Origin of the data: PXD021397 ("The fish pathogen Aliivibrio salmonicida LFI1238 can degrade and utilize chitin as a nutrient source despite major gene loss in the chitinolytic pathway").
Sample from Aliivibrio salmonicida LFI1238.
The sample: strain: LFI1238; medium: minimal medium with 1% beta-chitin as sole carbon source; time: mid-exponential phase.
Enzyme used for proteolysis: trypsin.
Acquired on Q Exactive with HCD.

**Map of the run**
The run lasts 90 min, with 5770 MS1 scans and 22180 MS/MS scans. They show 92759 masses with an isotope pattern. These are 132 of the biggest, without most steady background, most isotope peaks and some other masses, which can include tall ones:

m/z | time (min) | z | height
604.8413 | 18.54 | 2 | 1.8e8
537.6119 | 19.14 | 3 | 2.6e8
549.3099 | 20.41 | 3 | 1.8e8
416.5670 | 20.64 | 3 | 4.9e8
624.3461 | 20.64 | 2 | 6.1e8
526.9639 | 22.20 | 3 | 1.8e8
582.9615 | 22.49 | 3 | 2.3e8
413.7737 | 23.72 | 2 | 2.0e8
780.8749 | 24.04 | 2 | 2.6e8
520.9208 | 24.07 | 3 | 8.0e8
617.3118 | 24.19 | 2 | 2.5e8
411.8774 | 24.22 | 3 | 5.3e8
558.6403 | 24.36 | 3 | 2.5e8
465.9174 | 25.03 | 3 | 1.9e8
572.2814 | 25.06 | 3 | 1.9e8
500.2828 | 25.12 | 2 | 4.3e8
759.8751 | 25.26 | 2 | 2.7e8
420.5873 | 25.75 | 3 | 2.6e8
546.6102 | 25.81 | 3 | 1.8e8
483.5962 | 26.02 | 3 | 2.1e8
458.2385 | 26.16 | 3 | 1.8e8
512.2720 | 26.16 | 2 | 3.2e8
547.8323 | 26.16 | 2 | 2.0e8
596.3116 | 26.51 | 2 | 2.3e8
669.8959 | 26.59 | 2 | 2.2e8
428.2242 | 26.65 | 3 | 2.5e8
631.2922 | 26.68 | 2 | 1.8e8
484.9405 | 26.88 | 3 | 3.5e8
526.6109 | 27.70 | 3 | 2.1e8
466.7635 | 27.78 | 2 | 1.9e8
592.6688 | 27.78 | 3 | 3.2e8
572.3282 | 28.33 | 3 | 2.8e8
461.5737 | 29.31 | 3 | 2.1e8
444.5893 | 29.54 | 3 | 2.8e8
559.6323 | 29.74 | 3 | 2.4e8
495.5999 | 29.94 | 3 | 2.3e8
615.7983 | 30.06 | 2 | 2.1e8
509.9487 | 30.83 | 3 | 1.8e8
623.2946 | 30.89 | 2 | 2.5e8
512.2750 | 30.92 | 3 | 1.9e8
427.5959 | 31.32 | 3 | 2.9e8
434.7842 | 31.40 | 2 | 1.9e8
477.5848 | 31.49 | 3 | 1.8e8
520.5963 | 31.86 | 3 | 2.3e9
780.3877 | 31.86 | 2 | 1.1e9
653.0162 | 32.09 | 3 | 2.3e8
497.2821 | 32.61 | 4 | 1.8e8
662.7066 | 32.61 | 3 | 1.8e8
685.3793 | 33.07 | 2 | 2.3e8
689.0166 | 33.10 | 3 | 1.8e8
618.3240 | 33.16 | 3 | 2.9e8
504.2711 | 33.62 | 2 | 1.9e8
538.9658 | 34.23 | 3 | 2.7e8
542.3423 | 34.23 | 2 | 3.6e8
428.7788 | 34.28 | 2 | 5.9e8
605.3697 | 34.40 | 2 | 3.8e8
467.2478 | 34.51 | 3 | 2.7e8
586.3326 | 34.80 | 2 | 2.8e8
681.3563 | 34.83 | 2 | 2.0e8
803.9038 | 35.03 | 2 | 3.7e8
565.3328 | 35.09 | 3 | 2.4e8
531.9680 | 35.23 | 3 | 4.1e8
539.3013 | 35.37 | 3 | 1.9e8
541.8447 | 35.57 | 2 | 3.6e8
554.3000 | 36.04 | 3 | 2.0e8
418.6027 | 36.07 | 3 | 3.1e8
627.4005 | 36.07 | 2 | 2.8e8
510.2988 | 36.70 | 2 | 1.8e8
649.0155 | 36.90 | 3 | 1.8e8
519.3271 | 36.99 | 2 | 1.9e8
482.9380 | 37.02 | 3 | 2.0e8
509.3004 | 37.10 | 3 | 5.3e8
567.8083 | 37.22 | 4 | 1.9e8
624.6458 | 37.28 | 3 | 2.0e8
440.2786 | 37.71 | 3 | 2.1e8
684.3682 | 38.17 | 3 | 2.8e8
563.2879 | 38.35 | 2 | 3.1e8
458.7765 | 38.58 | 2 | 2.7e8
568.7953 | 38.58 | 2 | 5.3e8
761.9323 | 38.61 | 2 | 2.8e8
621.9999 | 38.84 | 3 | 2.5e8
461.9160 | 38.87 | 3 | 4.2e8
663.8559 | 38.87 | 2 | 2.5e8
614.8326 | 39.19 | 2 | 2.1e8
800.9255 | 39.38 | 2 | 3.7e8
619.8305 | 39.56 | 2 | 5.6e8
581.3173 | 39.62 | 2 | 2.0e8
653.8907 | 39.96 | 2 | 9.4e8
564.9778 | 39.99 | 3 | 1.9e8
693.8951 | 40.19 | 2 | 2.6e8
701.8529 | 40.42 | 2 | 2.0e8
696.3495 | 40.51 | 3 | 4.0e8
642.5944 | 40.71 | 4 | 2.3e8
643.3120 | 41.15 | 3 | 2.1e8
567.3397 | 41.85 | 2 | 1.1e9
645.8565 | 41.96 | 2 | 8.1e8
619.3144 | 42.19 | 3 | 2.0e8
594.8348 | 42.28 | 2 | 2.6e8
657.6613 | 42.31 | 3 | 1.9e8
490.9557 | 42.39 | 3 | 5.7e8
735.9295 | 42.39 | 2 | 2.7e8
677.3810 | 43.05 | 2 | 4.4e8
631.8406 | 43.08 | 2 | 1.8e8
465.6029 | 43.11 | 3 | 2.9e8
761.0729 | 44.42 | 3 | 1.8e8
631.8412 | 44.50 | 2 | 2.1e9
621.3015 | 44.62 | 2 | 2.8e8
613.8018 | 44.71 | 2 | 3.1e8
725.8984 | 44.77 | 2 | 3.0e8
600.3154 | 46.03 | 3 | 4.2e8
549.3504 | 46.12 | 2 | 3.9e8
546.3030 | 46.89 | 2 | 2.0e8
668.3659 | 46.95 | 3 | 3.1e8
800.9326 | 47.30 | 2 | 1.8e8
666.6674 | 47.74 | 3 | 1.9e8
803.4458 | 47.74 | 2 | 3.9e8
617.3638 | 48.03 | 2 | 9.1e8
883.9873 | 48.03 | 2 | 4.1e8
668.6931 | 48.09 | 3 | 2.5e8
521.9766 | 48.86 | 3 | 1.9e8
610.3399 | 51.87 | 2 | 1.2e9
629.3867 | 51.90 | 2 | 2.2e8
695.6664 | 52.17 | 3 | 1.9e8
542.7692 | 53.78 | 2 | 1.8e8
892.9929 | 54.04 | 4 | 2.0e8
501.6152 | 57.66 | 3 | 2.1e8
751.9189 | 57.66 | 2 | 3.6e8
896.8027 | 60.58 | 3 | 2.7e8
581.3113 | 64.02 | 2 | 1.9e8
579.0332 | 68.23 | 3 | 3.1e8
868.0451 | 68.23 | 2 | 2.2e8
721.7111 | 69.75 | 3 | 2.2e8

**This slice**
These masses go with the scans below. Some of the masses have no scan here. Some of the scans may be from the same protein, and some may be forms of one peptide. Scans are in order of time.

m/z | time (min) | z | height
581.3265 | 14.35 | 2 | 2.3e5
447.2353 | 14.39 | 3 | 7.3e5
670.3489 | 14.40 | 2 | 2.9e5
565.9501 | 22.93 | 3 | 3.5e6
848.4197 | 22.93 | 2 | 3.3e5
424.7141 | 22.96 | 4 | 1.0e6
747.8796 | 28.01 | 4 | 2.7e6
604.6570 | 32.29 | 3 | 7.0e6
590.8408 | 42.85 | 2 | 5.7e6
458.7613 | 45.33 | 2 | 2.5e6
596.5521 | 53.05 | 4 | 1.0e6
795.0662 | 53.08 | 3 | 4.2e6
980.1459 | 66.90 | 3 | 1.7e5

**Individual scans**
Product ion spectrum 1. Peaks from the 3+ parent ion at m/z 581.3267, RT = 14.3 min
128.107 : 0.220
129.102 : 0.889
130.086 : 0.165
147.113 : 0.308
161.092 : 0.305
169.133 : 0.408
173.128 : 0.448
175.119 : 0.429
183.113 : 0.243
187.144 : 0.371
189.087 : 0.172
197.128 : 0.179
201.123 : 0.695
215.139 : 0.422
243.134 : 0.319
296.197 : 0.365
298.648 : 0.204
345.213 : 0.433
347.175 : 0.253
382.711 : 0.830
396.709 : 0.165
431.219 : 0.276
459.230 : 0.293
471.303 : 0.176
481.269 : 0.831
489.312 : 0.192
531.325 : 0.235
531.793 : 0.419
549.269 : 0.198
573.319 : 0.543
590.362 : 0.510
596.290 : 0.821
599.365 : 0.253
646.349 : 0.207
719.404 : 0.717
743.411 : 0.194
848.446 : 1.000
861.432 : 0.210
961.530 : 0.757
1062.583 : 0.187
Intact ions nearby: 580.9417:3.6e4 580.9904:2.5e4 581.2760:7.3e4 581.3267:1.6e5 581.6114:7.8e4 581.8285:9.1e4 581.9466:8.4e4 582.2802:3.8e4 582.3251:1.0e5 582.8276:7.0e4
Possible sequences:
1. LKNGETTDLAVQAKPR with an M+1 precursor 60%
2. MLGRTPGNISAIRPMK 10%
3. anything else 30%
Different peptides fit this precursor.
Fragment annotation, taking the likeliest candidate:
m/z 175.12: y1
m/z 471.30: y4
m/z 599.37: y5

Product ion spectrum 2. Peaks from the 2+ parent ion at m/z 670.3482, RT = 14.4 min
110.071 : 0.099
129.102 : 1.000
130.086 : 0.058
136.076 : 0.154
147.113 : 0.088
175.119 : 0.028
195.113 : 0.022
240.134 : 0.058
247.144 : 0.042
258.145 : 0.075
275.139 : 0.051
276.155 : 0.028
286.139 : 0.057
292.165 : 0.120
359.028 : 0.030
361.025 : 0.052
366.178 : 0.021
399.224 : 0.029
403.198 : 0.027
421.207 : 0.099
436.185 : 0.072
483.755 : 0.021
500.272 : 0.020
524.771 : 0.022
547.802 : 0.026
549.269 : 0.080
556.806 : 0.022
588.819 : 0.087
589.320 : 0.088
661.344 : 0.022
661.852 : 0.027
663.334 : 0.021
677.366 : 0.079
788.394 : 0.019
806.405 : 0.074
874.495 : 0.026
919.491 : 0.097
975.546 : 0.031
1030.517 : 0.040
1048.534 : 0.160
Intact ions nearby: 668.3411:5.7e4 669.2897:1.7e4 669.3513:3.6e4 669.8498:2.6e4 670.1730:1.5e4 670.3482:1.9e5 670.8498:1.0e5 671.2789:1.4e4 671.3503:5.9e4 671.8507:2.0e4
Possible sequences:
1. YKELEKLC[Carbamidomethyl]EK 99%
Fragment annotation:
m/z 129.10: y1-H2O
m/z 130.09: y1-NH3
m/z 136.08: imm Y
m/z 147.11: y1
m/z 258.15: y2-H2O
m/z 275.14: b2-NH3
m/z 276.16: y2
m/z 292.17: b2
m/z 403.20: b3-H2O
m/z 421.21: b3
m/z 436.19: y3
m/z 500.27: internal KELE
m/z 524.77: y8++
m/z 549.27: y4
m/z 588.82: y9++
m/z 589.32: y9++ iso1
m/z 661.34: precursor-H2O++
m/z 663.33: b5
m/z 677.37: y5
m/z 788.39: y6-H2O
m/z 806.41: y6
m/z 919.49: y7
m/z 1030.52: y8-H2O
m/z 1048.53: y8

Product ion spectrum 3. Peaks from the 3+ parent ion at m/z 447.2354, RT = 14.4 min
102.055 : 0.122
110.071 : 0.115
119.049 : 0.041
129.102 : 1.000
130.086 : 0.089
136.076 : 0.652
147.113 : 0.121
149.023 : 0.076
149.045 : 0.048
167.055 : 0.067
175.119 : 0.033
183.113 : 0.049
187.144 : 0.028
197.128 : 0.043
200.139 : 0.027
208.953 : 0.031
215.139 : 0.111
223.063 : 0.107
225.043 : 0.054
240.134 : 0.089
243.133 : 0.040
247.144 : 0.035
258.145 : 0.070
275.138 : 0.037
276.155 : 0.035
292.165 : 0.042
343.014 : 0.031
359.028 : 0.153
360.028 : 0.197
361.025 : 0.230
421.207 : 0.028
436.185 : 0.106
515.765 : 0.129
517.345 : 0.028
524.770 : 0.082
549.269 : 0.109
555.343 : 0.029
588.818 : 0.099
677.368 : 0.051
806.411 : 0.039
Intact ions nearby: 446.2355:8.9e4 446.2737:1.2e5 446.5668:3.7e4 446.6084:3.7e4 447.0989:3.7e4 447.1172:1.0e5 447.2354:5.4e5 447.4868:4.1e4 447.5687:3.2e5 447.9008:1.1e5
Same neutral mass as scan 2, in a different charge state and at about the same time. Shared peaks include that scan's y1, y2, y3, y4, y5, y6, y8++ and y9++.
Possible sequences:
1. YKELEKLC[Carbamidomethyl]EK 99%
Fragment annotation:
m/z 102.06: imm E
m/z 129.10: y1-H2O
m/z 130.09: y1-NH3
m/z 136.08: imm Y
m/z 147.11: y1
m/z 258.15: y2-H2O
m/z 275.14: y4++
m/z 276.16: y2
m/z 292.17: b2
m/z 421.21: b3
m/z 436.19: y3
m/z 515.77: y8-H2O++
m/z 524.77: y8++
m/z 549.27: y4
m/z 588.82: y9++
m/z 677.37: y5
m/z 806.41: y6

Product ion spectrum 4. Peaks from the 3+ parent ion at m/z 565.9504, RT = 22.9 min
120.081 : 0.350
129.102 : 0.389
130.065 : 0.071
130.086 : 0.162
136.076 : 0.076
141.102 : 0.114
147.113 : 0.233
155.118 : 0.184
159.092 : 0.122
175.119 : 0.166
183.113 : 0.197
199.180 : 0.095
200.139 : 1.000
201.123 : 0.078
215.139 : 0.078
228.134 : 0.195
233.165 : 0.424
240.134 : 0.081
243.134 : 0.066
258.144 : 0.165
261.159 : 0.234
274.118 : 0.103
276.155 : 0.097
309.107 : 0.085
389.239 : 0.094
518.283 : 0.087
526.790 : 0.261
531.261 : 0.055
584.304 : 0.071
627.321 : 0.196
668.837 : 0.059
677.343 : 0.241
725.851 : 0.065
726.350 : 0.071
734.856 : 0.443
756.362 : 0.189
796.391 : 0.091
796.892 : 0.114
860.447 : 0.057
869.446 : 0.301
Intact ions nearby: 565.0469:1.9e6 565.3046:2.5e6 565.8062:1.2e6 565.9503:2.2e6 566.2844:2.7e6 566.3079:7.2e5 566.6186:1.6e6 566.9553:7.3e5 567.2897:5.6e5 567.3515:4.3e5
Possible sequences:
1. NIDWDSRYKELEK 99%
Fragment annotation:
m/z 129.10: y1-H2O
m/z 130.09: y1-NH3
m/z 136.08: imm Y
m/z 147.11: y1
m/z 159.09: imm W
m/z 200.14: a2
m/z 215.14: internal EL-CO
m/z 228.13: b2
m/z 243.13: internal EL
m/z 258.14: y2-H2O
m/z 276.16: y2
m/z 389.24: y3
m/z 518.28: y4
m/z 526.79: y8++
m/z 584.30: y9++
m/z 677.34: y10++
m/z 725.85: y11-H2O++
m/z 726.35: y11-NH3++
m/z 734.86: y11++

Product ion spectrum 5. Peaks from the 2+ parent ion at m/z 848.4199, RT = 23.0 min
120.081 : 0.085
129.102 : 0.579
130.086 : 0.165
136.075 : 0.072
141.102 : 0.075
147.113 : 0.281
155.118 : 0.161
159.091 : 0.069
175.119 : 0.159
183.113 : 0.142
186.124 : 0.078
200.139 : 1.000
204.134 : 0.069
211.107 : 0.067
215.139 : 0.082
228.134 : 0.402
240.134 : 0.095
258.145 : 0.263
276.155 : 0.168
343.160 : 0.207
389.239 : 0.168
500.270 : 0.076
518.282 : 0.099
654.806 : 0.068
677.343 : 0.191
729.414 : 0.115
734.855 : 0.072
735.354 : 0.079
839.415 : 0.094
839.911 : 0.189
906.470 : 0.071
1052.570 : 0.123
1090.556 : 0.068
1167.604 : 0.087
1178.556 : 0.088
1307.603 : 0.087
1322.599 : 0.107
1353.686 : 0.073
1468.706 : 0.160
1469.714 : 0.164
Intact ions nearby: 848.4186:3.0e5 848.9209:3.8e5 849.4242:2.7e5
The same neutral mass as scan 4, in a different charge state and at about the same time. Recurring here: that scan's b2, y1, y2, y3, y4, y10++ and y11++.
Possible sequences:
1. NIDWDSRYKELEK 99%
Fragment annotation:
m/z 129.10: y1-H2O
m/z 130.09: y1-NH3
m/z 136.08: imm Y
m/z 147.11: y1
m/z 159.09: imm W
m/z 200.14: a2
m/z 211.11: b2-NH3
m/z 228.13: b2
m/z 258.15: y2-H2O
m/z 276.16: y2
m/z 343.16: b3
m/z 389.24: y3
m/z 500.27: y4-H2O
m/z 518.28: y4
m/z 677.34: y10++
m/z 734.86: y11++
m/z 735.35: y11++ iso1
m/z 839.42: precursor-H2O++
m/z 839.91: precursor-NH3++
m/z 1052.57: y8
m/z 1167.60: y9
m/z 1178.56: b9
m/z 1307.60: b10
m/z 1353.69: y10
m/z 1468.71: y11
m/z 1469.71: y11 iso1

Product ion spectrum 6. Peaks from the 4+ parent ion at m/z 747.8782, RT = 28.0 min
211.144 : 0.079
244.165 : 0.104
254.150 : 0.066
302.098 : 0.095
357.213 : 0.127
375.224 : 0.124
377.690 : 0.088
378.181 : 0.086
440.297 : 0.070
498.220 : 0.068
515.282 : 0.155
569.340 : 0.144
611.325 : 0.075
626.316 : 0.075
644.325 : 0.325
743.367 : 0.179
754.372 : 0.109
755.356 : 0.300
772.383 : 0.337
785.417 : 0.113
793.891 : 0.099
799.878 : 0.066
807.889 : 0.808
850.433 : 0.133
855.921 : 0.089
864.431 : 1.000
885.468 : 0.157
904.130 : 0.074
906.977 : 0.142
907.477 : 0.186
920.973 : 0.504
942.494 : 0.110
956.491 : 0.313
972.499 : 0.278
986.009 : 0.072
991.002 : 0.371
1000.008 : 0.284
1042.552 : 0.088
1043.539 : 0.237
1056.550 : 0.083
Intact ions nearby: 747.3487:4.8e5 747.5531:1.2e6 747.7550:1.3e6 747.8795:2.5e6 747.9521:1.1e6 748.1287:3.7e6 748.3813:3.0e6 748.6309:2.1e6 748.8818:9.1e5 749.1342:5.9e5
Possible sequences: none found

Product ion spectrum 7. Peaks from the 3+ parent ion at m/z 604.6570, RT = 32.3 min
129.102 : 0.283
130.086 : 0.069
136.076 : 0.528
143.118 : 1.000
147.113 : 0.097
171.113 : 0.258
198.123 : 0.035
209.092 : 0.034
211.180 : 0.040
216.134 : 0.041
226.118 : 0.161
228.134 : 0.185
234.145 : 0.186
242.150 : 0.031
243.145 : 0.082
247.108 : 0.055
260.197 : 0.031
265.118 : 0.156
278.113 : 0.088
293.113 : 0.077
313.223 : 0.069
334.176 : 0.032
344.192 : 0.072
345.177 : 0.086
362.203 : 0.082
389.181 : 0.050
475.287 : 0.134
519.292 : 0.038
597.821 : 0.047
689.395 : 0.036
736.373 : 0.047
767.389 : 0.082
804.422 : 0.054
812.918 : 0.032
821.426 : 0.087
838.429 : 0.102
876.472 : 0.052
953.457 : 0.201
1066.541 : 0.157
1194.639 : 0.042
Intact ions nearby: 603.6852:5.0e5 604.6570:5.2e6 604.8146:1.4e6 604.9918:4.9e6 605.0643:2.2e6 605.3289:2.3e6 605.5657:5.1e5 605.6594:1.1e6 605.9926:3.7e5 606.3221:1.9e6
Possible sequences:
1. GIGLYNKLDAYELQSK 99%
Fragment annotation:
m/z 129.10: y1-H2O
m/z 130.09: y1-NH3
m/z 136.08: imm Y
m/z 143.12: a2
m/z 147.11: y1
m/z 171.11: b2
m/z 216.13: y2-H2O
m/z 228.13: b3
m/z 234.15: y2
m/z 242.15: internal LQ
m/z 243.15: internal NK
m/z 265.12: internal YE-CO
m/z 278.11: internal YN
m/z 293.11: internal YE
m/z 334.18: internal GLY
m/z 344.19: y3-H2O
m/z 345.18: y3-NH3
m/z 362.20: y3
m/z 475.29: y4
m/z 519.29: internal LYNK
m/z 597.82: y10++
m/z 736.37: y12++
m/z 767.39: y6
m/z 812.92: y14-NH3++
m/z 821.43: y14++
m/z 838.43: y7
m/z 953.46: y8
m/z 1066.54: y9
m/z 1194.64: y10

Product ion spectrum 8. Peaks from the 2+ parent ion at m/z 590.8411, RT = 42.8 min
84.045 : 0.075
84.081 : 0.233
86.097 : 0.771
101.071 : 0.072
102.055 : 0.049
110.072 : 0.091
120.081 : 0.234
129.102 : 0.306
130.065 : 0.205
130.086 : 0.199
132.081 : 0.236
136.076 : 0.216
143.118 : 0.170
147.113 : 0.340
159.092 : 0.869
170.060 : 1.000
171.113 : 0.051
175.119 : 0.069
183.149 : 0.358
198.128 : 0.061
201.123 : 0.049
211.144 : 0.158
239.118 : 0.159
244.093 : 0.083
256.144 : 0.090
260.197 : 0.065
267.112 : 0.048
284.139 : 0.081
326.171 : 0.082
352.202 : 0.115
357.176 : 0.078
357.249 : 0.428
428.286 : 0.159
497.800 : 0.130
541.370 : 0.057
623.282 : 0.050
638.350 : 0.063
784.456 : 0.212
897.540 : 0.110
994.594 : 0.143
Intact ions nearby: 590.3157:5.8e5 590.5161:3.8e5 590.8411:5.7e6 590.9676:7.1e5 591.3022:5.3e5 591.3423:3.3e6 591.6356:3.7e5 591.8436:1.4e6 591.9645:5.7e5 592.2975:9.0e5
Possible sequences:
1. WPIDQLAPIK 99%
Fragment annotation:
m/z 84.05: imm Q-NH3
m/z 84.08: imm K-NH3
m/z 86.10: imm L/I
m/z 101.07: imm Q
m/z 129.10: y1-H2O
m/z 130.09: y1-NH3
m/z 147.11: y1
m/z 159.09: imm W
m/z 183.15: internal PI-CO
m/z 211.14: internal PI
m/z 244.09: internal DQ
m/z 256.14: a2
m/z 260.20: y2
m/z 284.14: b2
m/z 326.17: internal PID
m/z 357.18: internal IDQ
m/z 357.25: y3
m/z 428.29: y4
m/z 497.80: y9++
m/z 541.37: y5
m/z 623.28: b5-NH3
m/z 638.35: internal PIDQLA
m/z 784.46: y7
m/z 897.54: y8
m/z 994.59: y9

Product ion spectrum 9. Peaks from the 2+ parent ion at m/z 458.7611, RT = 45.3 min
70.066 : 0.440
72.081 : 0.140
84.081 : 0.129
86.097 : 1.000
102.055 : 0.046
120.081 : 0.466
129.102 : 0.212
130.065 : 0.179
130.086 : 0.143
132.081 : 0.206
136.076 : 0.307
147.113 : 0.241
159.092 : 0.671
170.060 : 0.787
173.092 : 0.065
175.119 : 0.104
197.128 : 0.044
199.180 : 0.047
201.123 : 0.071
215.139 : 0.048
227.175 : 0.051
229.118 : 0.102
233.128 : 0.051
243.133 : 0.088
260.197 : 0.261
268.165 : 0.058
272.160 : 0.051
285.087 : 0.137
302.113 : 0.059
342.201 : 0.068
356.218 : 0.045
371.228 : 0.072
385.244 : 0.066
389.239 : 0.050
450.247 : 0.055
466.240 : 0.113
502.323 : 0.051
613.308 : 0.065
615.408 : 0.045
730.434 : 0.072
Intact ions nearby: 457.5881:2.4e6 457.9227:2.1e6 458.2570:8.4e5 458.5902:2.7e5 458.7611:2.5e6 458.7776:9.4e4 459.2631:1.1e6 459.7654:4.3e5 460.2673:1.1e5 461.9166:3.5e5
Possible sequences:
1. WDLLELK 99%
Fragment annotation:
m/z 84.08: imm K-NH3
m/z 86.10: imm L/I
m/z 102.06: imm E
m/z 129.10: y1-H2O
m/z 130.09: y1-NH3
m/z 147.11: y1
m/z 159.09: imm W
m/z 260.20: y2
m/z 302.11: b2
m/z 342.20: internal DLL
m/z 356.22: internal LLE
m/z 371.23: y3-H2O
m/z 389.24: y3
m/z 450.25: precursor-NH3++
m/z 502.32: y4
m/z 615.41: y5
m/z 730.43: y6

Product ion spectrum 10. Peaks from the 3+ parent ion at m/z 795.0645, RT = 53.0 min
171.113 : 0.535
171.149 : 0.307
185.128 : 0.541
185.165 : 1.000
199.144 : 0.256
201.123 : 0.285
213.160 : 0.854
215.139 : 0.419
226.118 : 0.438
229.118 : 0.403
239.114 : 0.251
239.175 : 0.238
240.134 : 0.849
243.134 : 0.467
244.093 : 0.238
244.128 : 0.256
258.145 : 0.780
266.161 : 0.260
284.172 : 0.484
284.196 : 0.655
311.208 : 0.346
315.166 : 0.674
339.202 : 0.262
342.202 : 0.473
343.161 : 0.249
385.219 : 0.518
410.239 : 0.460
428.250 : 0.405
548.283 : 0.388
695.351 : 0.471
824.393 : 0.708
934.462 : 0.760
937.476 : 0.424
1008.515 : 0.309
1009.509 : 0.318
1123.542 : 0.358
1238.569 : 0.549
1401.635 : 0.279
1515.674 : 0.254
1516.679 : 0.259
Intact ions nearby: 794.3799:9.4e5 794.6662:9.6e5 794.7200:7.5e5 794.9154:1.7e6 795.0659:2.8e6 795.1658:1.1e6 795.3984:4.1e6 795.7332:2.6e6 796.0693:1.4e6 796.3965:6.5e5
Possible sequences:
1. IGSVALVVENYDDAIEFYTHK 99%
Fragment annotation:
m/z 171.11: b2
m/z 171.15: internal VV-CO
m/z 185.13: internal AL
m/z 185.17: internal LV-CO
m/z 199.14: internal VV
m/z 201.12: internal VE-CO
m/z 213.16: internal LV
m/z 215.14: internal IE-CO
m/z 226.12: internal GSV-H2O
m/z 229.12: internal VE
m/z 239.11: internal TH
m/z 240.13: b3-H2O
m/z 243.13: internal IE
m/z 244.09: internal EN
m/z 244.13: internal GSV
m/z 258.15: b3
m/z 266.16: y2-H2O
m/z 284.17: y2
m/z 284.20: internal VAL
m/z 315.17: internal GSVA
m/z 339.20: b4-H2O
m/z 343.16: internal VEN
m/z 385.22: y3
m/z 410.24: b5-H2O
m/z 428.25: b5
m/z 548.28: y4
m/z 695.35: y5
m/z 824.39: y6
m/z 937.48: y7
m/z 1008.52: y8
m/z 1123.54: y9
m/z 1238.57: y10
m/z 1401.64: y11
m/z 1515.67: y12
m/z 1516.68: y12 iso1

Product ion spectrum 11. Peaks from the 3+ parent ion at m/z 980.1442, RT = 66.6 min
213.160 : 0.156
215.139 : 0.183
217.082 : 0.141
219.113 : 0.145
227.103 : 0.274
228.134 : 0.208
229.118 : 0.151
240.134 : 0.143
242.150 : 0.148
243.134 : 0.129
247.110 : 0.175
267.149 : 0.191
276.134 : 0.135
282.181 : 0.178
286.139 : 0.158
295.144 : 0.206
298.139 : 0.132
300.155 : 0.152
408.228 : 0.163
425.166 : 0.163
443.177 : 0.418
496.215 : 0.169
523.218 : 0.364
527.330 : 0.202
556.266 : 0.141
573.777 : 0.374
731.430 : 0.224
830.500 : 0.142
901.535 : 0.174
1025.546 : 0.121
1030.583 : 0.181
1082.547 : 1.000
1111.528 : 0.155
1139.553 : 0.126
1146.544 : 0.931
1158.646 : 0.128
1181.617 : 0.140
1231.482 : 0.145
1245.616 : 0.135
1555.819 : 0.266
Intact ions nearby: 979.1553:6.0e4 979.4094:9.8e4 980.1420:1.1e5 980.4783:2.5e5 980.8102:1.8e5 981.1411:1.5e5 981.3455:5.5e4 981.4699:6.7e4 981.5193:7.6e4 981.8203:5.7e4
Possible sequences:
1. ANDDDEQTRADIAFAFQEAVADTLAIK 90%
Fragment annotation:
m/z 523.22: b9++
m/z 731.43: y7
m/z 830.50: y8
m/z 901.54: y9
m/z 1025.55: y19++
m/z 1030.58: y10
m/z 1158.65: y11
m/z 1231.48: b11

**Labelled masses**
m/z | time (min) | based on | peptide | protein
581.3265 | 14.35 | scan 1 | LKNGETTDLAVQAKPR with an M+1 precursor (uncertain) | tsaD, if the peptide is right
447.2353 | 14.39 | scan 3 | YKELEKLC[Carbamidomethyl]EK | Putative outer membrane protein (B6EPC2)
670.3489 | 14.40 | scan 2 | YKELEKLC[Carbamidomethyl]EK | Putative outer membrane protein (B6EPC2)
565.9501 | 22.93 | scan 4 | NIDWDSRYKELEK | Putative outer membrane protein (B6EPC2)
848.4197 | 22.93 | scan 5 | NIDWDSRYKELEK | Putative outer membrane protein (B6EPC2)
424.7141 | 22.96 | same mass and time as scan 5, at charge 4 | NIDWDSRYKELEK | Putative outer membrane protein (B6EPC2)
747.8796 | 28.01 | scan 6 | unlabelled | -
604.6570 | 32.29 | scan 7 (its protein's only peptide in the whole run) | GIGLYNKLDAYELQSK | ribA (rests on one peptide)
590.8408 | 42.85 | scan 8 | WPIDQLAPIK | tsaD
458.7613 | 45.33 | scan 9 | WDLLELK | VOC domain-containing protein (B6EKR6)
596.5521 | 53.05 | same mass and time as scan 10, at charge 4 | IGSVALVVENYDDAIEFYTHK | VOC domain-containing protein (B6EKR6)
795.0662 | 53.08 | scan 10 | IGSVALVVENYDDAIEFYTHK | VOC domain-containing protein (B6EKR6)
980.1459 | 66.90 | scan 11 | ANDDDEQTRADIAFAFQEAVADTLAIK | tsaD

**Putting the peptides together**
- Scans 2, 3, 4 and 5: 2 peptides of Putative outer membrane protein (VSAL_I0165, B6EPC2). These scans cover residues 35-51 of its 367 residues.
- Scans 8 and 11: 2 peptides of tRNA N6-adenosine threonylcarbamoyltransferase (tsaD, B6EM15). These scans cover residues 224-250 and 329-338 of its 338 residues. Scan 1 may belong here too.
- Scans 9 and 10: 2 peptides of VOC domain-containing protein (VSAL_I1404, B6EKR6). These scans cover residues 9-29 and 127-133 of its 133 residues.